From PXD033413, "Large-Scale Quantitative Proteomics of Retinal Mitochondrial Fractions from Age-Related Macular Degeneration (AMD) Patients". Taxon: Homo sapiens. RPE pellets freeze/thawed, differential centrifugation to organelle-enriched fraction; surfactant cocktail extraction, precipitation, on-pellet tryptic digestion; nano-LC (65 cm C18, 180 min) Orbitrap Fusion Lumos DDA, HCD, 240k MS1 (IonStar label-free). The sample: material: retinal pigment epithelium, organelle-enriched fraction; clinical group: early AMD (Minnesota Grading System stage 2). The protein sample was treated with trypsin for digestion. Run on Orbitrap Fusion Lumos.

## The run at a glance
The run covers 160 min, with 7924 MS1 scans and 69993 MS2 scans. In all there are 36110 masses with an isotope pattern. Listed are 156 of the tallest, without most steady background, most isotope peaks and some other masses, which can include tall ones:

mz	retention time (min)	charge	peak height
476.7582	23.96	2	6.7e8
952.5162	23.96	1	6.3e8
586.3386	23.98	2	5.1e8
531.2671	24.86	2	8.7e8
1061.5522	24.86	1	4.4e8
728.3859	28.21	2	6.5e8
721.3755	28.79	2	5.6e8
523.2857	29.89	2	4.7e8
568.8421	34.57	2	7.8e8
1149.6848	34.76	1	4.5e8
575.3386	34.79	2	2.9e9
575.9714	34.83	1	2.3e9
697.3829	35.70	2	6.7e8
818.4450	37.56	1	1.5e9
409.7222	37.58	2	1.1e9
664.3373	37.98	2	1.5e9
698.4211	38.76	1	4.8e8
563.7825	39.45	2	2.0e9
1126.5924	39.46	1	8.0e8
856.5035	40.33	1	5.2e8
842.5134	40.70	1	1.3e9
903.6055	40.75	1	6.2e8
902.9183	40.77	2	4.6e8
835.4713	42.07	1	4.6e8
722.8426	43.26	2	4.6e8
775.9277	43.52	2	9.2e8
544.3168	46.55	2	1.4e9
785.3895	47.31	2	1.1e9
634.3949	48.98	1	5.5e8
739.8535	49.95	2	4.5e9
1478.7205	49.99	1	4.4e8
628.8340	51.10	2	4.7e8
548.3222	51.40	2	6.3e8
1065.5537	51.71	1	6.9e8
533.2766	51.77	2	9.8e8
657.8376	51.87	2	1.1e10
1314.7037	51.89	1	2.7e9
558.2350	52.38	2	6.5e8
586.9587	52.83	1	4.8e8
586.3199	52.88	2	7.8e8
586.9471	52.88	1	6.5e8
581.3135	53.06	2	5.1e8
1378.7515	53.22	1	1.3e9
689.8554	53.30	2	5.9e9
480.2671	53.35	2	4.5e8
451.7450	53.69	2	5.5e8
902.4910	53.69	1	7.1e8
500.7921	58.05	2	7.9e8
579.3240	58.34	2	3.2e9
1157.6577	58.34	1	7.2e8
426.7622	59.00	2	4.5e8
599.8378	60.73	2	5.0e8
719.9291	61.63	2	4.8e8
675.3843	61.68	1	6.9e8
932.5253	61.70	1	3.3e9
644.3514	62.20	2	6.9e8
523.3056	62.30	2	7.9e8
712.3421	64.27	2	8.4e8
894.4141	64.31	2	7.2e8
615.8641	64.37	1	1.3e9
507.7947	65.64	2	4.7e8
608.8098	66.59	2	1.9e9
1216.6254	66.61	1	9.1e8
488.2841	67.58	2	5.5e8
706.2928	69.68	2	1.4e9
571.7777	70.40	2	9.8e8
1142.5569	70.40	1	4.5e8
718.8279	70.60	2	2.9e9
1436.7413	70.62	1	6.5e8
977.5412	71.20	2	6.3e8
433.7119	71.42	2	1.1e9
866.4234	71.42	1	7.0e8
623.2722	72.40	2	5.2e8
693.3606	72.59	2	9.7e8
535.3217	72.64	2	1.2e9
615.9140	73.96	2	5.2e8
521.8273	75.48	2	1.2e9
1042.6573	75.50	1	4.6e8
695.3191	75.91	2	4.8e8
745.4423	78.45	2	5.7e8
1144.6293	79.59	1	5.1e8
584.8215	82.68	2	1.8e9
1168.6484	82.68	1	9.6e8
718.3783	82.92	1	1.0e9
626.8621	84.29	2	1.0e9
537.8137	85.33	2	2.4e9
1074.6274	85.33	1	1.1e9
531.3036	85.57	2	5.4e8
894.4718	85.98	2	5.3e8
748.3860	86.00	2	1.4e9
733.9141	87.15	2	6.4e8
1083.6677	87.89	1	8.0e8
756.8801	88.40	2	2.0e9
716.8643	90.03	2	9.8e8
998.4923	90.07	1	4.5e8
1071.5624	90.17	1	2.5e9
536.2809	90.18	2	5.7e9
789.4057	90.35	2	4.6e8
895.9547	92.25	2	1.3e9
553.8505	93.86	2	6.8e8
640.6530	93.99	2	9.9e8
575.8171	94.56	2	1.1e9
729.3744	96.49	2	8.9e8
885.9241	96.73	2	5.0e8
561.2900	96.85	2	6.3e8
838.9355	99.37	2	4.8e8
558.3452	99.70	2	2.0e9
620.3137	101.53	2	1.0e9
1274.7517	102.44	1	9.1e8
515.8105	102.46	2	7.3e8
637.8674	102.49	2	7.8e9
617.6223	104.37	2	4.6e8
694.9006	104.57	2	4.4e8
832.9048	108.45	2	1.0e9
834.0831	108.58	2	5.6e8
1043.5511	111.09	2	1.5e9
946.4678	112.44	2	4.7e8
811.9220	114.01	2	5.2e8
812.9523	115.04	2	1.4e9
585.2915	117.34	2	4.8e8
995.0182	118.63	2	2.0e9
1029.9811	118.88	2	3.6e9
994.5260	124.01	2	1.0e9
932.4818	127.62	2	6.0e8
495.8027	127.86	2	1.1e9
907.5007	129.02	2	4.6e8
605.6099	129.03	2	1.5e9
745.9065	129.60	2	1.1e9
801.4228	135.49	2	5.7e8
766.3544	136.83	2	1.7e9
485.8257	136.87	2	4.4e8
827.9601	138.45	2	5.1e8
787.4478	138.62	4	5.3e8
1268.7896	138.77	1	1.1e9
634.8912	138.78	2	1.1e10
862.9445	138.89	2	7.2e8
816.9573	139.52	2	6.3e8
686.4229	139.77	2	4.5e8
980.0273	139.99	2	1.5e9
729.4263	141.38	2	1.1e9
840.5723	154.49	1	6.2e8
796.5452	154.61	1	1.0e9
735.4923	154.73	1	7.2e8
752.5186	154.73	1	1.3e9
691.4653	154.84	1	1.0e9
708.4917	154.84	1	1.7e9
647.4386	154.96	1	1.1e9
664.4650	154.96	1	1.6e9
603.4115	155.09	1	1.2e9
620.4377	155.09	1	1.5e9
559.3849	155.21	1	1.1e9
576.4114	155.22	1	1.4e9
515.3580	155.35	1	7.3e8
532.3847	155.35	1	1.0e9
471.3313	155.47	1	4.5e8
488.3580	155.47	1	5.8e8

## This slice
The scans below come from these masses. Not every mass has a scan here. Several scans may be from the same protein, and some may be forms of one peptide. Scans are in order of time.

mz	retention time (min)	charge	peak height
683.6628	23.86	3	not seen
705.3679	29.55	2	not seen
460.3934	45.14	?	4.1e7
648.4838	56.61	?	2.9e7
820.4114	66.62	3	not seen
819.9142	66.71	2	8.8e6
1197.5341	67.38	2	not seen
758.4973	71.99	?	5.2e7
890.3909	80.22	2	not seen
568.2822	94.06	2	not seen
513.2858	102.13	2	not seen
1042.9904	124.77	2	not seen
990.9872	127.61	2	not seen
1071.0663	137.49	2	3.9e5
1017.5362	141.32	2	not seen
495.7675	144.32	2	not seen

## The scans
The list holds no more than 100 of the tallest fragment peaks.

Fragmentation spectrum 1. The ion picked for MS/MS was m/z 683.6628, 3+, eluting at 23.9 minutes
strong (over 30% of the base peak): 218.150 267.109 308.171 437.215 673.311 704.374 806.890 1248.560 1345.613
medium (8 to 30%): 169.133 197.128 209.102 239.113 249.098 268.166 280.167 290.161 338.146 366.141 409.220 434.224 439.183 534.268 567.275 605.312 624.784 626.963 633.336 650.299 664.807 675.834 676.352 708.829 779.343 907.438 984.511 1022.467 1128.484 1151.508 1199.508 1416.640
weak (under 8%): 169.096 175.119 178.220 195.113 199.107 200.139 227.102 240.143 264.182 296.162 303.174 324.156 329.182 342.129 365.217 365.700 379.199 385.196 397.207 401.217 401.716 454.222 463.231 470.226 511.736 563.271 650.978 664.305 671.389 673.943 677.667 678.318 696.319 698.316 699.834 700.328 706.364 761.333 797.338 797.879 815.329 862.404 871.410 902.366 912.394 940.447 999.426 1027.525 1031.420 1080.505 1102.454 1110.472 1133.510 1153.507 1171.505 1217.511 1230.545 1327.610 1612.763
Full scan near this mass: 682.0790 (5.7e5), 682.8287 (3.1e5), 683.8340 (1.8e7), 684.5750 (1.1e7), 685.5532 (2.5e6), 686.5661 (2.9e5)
Interpreted peaks: y2 218.150 | y4 434.224 | y5 563.271 | y6 650.299 | y7 779.343 | y8 907.438 | y8++ 454.222 | y9 1022.467 | y9++ 511.736 | y10 1151.508 | y11 1248.560 | y11++ 624.784 | y12 1345.613 | y12++ 673.311 | y13 1416.640 | y13++ 708.829 | y15 1612.763 | y15++ 806.890 | y16++ 871.410 | y17+++ 626.963 | b3 308.171 | b4 437.215 | b5 534.268 | b6 633.336 | b7 704.374 | b8++ 401.217 | b10 1027.525 | y2-H2O 200.139 | y3-H2O 329.182 | y4-NH3++ 209.102 | y7-H2O 761.333 | y11-H2O 1230.545 | y12-H2O 1327.610 | y12-H2O++ 664.305 | y15-H2O++ 797.879 | y16-H2O++ 862.404 | b3-H2O 290.161 | a4 409.220 | p-H2O+++ 677.667 | int(AP) 169.096 | int(PV-CO) 169.133 | int(PP) 195.113 | int(PV) 197.128 | int(EP-CO) 199.107 | int(EP) 227.102 | int(HE-CO) 239.113 | int(HE-H2O) 249.098 | int(HE) 267.109 | int(PVA) 268.166 | int(PPE) 324.156 | int(AHE) 338.146 | int(PED) 342.129 | int(PVAP) 365.217 | int(EPVA) 397.207 | int(PPED) 439.183 | int(HEPV) 463.231 | int(PEDK) 470.226 | int(PPEDK) 567.275 | int(PPEDKE) 696.319 | y12-H2O++ M+1 664.807
Plausible peptides:
  VAHEPVAPPEDKESESEAK, probability 0.99
Protein: Phosphatidate cytidylyltransferase 2 (CDS2, O95674)

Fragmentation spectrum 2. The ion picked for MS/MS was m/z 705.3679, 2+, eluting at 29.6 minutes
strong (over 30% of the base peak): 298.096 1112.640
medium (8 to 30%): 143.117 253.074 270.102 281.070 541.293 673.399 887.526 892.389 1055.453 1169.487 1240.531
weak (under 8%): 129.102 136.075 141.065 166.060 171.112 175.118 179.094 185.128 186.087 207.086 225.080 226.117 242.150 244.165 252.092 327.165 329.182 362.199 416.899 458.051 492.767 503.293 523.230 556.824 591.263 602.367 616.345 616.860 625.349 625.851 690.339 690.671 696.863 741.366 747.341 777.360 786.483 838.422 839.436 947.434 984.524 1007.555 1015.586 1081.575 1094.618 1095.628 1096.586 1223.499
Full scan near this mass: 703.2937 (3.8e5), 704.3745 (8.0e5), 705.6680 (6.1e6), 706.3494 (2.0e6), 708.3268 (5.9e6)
Interpreted peaks: y1 175.118 | y4 503.293 | y5 602.367 | y6 673.399 | y7 786.483 | y8 887.526 | y9 1015.586 | y10 1112.640 | y10++ 556.824 | y11++ 625.349 | b2 298.096 | y11-H2O++ 616.345 | a2 270.102 | int(IA) 185.128 | int(PQ) 226.117 | int(PQT) 327.165 | int(VQT) 329.182 | y11++ M+1 625.851
Plausible peptides:
  C(cam)HPQTIAVVQTR, probability 0.99
Protein: Glycine dehydrogenase (decarboxylating), mitochondrial (GLDC, P23378)
Probable second peptide in the scan: AVANYDSVEEGEK (2+), giving b2 171.112 | b3 242.150 | y5 591.263 | y7 777.360 | y8 892.389 | y9 1055.453 | y10 1169.487 | y11 1240.531

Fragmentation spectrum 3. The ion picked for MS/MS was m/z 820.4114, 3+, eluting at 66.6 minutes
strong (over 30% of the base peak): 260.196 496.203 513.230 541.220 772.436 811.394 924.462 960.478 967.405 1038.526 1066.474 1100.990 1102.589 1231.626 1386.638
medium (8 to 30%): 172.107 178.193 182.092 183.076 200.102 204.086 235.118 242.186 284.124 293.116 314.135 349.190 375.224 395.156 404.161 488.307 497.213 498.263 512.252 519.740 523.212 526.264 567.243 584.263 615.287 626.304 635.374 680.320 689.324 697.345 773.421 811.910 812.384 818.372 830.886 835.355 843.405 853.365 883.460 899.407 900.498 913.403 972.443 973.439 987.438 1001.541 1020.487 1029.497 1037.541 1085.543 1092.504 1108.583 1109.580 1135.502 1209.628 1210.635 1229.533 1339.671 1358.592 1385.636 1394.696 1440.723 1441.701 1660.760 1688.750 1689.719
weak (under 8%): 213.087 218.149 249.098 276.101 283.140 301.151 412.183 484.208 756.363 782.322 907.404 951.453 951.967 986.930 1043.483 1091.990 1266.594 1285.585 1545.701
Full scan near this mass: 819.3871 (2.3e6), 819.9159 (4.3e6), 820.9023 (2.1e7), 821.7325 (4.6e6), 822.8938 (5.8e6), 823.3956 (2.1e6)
Interpreted peaks: y2 218.149 | y3 349.190 | y4 512.252 | y5 626.304 | y6 697.345 | y8 924.462 | y9 1037.541 | y10 1108.583 | y11 1209.628 | y15-NH3++ 811.394 | y10 M+1 1109.580 | y11 M+1 1210.635
Plausible peptides:
  M(ox)MGGKGLKQATETAILNANYMAK isolated at M+2, probability 0.40
  M(ox)MGGKGLKQ(deam)ATETAILNANYMAK isolated at M+1, probability 0.30
  MM(ox)GGKGLKQATETAILNANYMAK isolated at M+2, probability 0.10
Protein: Glycine dehydrogenase (decarboxylating), mitochondrial (GLDC, P23378), if the peptide is right

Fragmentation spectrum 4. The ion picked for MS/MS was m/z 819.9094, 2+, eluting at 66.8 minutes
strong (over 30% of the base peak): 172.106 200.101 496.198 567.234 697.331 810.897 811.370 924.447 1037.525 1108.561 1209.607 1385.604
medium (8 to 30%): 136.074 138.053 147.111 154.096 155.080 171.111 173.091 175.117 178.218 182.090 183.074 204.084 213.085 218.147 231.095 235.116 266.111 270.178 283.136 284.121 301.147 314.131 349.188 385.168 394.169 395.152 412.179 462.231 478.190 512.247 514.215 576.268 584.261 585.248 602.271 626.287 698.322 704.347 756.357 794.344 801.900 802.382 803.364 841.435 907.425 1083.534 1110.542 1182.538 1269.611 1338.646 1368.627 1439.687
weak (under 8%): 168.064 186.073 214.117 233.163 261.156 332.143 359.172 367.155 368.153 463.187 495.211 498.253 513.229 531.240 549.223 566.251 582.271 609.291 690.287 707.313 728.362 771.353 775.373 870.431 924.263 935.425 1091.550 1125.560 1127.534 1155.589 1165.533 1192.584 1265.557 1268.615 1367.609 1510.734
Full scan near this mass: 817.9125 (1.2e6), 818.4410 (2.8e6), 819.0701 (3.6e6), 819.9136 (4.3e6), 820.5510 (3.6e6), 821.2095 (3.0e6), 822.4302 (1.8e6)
Interpreted peaks: y1 147.111 | y2 218.147 | y3 349.188 | y4 512.247 | y5 626.287 | y6 697.331 | y7 811.370 | y8 924.447 | y9 1037.525 | y10 1108.561 | y11 1209.607 | y12 1338.646 | y13 1439.687 | y14 1510.734 | b2 200.101 | b3 301.147 | b5 531.240 | b6 602.271 | y7-NH3 794.344 | y8-NH3 907.425 | y10-NH3 1091.550 | y11-NH3 1192.584 | b2-H2O 182.090 | b2-NH3 183.074 | b3-H2O 283.136 | b3-NH3 284.121 | b4-H2O 412.179 | b5-H2O 513.229 | b5-NH3 514.215 | b6-H2O 584.261 | b6-NH3 585.248 | b7-NH3 698.322 | b11-NH3 1110.542 | a2 172.106 | p-H2O++ 810.897 | int(AT-H2O) 155.080 | int(AT) 173.091 | int(TE-H2O) 213.085 | int(TE) 231.095 | int(TET-H2O) 314.131 | int(TET) 332.143 | int(NANY) 463.187 | Imm-Y 136.074
Plausible peptides:
  QATETAILNANYMAK, probability 0.99
Protein: Glycine dehydrogenase (decarboxylating), mitochondrial (GLDC, P23378)

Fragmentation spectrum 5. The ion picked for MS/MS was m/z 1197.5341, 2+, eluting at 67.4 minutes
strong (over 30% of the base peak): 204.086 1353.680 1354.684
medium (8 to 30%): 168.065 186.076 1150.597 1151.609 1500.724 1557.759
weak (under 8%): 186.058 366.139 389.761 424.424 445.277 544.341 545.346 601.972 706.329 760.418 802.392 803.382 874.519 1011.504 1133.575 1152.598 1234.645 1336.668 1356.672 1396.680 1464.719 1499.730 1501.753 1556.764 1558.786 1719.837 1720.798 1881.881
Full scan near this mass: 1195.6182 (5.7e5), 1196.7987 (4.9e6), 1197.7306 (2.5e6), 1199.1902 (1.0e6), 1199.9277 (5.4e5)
Interpreted peaks: y4 445.277 | y5 544.341 | y7 760.418 | b6 706.329 | b7-NH3 802.392 | ox HexNAc-2H2O 168.065 | ox HexNAc-H2O 186.076 | ox HexNAc 204.086 | ox HexHexNAc 366.139 | Y0 1150.597 | Y1 1353.680 | Y1+Fuc 1499.730 | Y2 1556.764 | y5 M+1 545.346 | Y0 M+1 1151.609 | Y1 M+1 1354.684 | Y1+Fuc M+1 1500.724 | Y2 M+1 1557.759
Plausible peptides:
  YN(HexNAc3Hex3Fuc1)LSEVLQGK isolated at M+2, probability 0.90
Protein: Isoform 7 of Aspartyl/asparaginyl beta-hydroxylase (ASPH, Q12797-7) (or a close relative)

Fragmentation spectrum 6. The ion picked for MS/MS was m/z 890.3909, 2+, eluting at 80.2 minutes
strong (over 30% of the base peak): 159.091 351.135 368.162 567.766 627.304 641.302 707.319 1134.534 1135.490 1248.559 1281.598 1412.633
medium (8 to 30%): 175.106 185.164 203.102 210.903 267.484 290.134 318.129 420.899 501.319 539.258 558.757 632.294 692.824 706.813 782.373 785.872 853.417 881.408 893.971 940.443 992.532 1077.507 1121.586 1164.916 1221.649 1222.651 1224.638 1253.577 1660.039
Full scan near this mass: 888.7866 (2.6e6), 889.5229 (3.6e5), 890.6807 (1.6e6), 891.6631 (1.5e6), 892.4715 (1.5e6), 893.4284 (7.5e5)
Interpreted peaks: y2 368.162 | y9 1135.490 | y10 1248.559 | b2 203.102 | b7 782.373 | b8 853.417 | b9 940.443 | b10 1077.507 | b10++ 539.258 | b11 1134.534 | b11++ 567.766 | b12 1281.598 | b12++ 641.302 | b13 1412.633 | b13++ 706.813 | b6-H2O 627.304 | b11-H2O++ 558.757 | b12-H2O++ 632.294 | a2 175.106 | p-H2O++ 881.408 | int(MW-CO) 290.134 | int(MW) 318.129 | Imm-W 159.091 | b13++ M+1 707.319
Plausible peptides:
  TTEEALHASHGFMWY, probability 0.99
Protein: NADH dehydrogenase [ubiquinone] 1 alpha subcomplex subunit 13 (NDUFA13, Q9P0J0)

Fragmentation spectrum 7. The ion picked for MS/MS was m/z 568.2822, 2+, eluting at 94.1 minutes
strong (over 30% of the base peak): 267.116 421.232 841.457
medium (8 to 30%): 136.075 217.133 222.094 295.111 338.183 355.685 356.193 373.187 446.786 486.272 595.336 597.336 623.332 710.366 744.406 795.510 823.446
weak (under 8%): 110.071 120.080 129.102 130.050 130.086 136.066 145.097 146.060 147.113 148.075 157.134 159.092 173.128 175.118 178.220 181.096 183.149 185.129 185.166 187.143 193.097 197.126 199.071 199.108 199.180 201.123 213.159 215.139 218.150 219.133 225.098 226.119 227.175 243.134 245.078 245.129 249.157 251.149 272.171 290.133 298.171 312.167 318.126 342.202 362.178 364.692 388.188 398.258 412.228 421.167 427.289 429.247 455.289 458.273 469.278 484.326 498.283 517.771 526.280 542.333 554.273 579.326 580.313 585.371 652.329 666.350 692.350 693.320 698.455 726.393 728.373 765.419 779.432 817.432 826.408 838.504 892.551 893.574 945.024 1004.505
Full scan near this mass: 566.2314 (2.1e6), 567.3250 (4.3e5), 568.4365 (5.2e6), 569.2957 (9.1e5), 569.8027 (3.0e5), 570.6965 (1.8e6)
Interpreted peaks: y2 219.133 | y3 356.193 | y4 469.278 | y5 597.336 | y6 744.406 | y7 841.457 | y7++ 421.232 | b2 295.111 | y2-H2O 201.123 | y3-H2O 338.183 | y5-H2O 579.326 | y5-NH3 580.313 | y6-H2O 726.393 | y7-H2O 823.446 | y7-H2O++ 412.228 | a2 267.116 | int(PF-CO) 217.133 | int(HS) 225.098 | int(PF) 245.129 | int(IH) 251.149 | int(PFQ) 373.187 | int(PFQI) 486.272 | int(FQIH) 526.280 | int(PFQIH) 623.332 | int(PFQIHS) 710.366 | Imm-H 110.071 | Imm-F 120.080 | Imm-Y 136.075
Plausible peptides:
  MYPFQIHSI, probability 0.99
Protein: Phosphatidate cytidylyltransferase 2 (CDS2, O95674)

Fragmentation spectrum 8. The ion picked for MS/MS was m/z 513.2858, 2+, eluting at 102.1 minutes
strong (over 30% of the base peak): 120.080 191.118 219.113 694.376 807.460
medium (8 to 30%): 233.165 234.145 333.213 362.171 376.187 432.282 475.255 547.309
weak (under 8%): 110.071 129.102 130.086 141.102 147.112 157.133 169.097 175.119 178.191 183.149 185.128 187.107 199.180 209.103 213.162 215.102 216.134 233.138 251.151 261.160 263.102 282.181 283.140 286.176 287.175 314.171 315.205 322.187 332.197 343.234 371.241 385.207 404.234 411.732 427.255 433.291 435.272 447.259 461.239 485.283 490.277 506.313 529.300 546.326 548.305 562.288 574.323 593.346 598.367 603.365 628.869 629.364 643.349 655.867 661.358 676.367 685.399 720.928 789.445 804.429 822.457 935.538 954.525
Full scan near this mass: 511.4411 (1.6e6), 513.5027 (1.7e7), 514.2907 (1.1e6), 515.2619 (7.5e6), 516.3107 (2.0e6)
Interpreted peaks: y1 147.112 | y2 234.145 | y3 333.213 | y4 432.282 | y5 547.309 | y6 694.376 | y7 807.460 | y7++ 404.234 | y8 954.525 | b2 219.113 | b3 332.197 | y1-H2O 129.102 | y1-NH3 130.086 | y2-H2O 216.134 | y3-H2O 315.205 | y5-H2O 529.300 | y6-H2O 676.367 | y7-H2O 789.445 | a2 191.118 | int(VS-H2O) 169.097 | int(VS) 187.107 | int(DV) 215.102 | int(FL-CO) 233.165 | int(FL) 261.160 | int(FD) 263.102 | int(VVS) 286.176 | int(DVV) 314.171 | int(FDV) 362.171 | int(LFD) 376.187 | int(FDVV) 461.239 | int(LFDV) 475.255 | Imm-F 120.080
Plausible peptides:
  AFLFDVVSK, probability 0.99
Protein: Ras-related GTP-binding protein C (RRAGC, Q9HB90) (or a close relative)

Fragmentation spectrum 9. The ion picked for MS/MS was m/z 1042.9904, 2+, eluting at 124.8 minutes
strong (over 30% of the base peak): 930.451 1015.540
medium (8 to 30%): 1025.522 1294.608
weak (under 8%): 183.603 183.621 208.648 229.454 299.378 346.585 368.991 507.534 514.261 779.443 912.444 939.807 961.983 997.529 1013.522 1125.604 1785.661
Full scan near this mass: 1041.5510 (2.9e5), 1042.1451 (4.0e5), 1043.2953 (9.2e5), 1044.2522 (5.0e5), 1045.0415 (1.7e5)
Interpreted peaks: none
Plausible peptides: no peptide assigned

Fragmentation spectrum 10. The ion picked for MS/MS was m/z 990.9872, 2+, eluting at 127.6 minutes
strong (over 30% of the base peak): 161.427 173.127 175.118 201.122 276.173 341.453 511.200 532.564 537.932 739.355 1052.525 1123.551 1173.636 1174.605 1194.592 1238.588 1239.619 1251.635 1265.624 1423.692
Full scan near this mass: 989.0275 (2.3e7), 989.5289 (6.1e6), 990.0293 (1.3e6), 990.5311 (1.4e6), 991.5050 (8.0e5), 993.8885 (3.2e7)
Interpreted peaks: y1 175.118 | y5 739.355 | y8 1052.525 | y9 1123.551 | y10 1194.592 | y11 1265.624 | y13 1423.692 | b2 201.122 | a2 173.127
Plausible peptides:
  SLLDEGTAAAEALQLC(cam)YR, probability 0.90
Protein: Glycine dehydrogenase (decarboxylating), mitochondrial (GLDC, P23378)

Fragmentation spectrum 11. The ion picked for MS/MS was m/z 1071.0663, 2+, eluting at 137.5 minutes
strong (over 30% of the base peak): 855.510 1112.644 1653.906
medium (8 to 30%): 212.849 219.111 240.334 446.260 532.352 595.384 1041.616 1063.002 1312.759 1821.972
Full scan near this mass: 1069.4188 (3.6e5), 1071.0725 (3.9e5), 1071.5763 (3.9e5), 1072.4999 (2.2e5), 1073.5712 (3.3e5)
Interpreted peaks: y5 595.384 | y7 855.510 | y9 1041.616 | y10 1112.644 | y12 1312.759 | y15 1653.906 | y17 1821.972 | b2 219.111
Plausible peptides:
  AFTPAPEDSLASVPYPPLLR, probability 0.90
Protein: Small ribosomal subunit protein mS34 (MRPS34, P82930)

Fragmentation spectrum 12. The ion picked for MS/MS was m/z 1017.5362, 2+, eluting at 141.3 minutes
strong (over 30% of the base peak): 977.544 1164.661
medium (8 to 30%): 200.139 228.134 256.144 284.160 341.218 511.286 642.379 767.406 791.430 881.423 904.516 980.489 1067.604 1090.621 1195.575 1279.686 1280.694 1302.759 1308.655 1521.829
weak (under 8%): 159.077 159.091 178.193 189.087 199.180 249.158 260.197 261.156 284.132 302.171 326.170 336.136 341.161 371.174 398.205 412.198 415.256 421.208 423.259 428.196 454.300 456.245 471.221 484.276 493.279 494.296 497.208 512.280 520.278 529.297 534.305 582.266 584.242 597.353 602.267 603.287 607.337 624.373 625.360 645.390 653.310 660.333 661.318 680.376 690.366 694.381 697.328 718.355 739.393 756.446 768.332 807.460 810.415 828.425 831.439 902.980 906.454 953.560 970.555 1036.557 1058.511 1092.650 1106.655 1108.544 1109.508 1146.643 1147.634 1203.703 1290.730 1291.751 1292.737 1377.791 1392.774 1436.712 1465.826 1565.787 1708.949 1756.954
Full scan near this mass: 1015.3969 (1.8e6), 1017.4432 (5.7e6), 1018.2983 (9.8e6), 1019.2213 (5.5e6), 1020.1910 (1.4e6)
Interpreted peaks: y2 260.197 | y3 423.259 | y4 494.296 | y5 680.376 | y6 767.406 | y8 977.544 | y9 1090.621 | y10 1203.703 | y11 1290.730 | y12 1377.791 | y14 1521.829 | y16++ 902.980 | b2 159.077 | Imm-W 159.091
Plausible peptides:
  SAAPWGSSSILPISWAYIK, probability 0.99
Protein: Glycine dehydrogenase (decarboxylating), mitochondrial (GLDC, P23378)

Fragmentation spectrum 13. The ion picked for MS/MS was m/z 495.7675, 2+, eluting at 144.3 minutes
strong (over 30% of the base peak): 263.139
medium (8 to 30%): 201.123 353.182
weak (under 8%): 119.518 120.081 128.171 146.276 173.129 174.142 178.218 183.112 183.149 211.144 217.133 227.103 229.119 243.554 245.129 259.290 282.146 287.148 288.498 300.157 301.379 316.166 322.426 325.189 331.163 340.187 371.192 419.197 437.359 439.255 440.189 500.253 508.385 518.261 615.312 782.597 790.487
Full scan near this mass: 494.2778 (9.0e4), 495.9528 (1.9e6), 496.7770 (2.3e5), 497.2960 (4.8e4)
Interpreted peaks: y2 263.139 | b2 229.119 | b3 300.157 | b4 371.192 | b5 518.261 | b6 615.312 | y2-H2O 245.129 | b3-H2O 282.146 | b4-H2O 353.182 | b5-H2O 500.253 | a2 201.123 | int(PL-CO) 183.149 | int(PL) 211.144 | int(AFP) 316.166 | Imm-F 120.081
Plausible peptides:
  EVAAFPLPF, probability 0.99
Protein: Glycine dehydrogenase (decarboxylating), mitochondrial (GLDC, P23378)

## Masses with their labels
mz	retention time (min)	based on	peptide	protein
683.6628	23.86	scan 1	VAHEPVAPPEDKESESEAK	CDS2
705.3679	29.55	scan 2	C(cam)HPQTIAVVQTR	GLDC
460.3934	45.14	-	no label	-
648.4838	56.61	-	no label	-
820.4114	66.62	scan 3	M(ox)MGGKGLKQATETAILNANYMAK isolated at M+2 (only a guess)	GLDC, if the peptide is right
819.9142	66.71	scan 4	QATETAILNANYMAK	GLDC
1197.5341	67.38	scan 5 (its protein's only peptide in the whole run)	YN(HexNAc3Hex3Fuc1)LSEVLQGK isolated at M+2	ASPH (or a close relative) (rests on one peptide)
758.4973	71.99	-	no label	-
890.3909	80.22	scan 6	TTEEALHASHGFMWY	NDUFA13
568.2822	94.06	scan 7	MYPFQIHSI	CDS2
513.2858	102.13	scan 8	AFLFDVVSK	RRAGC (or a close relative)
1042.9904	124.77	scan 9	no label	-
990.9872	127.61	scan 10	SLLDEGTAAAEALQLC(cam)YR	GLDC
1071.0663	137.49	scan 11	AFTPAPEDSLASVPYPPLLR	MRPS34
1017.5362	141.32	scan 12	SAAPWGSSSILPISWAYIK	GLDC
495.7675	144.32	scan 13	EVAAFPLPF	GLDC

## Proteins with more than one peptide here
- Scans 1 and 7: 2 peptides of Phosphatidate cytidylyltransferase 2 (CDS2, O95674). These scans cover residues 8-26 and 332-340 of its 445 residues.
- Scans 2, 4, 10, 12 and 13: 5 peptides of Glycine dehydrogenase (decarboxylating), mitochondrial (GLDC, P23378). These scans cover residues 195-212, 225-236, 801-819, 828-842 and 967-975 of its 1020 residues. Scan 3 may belong here too.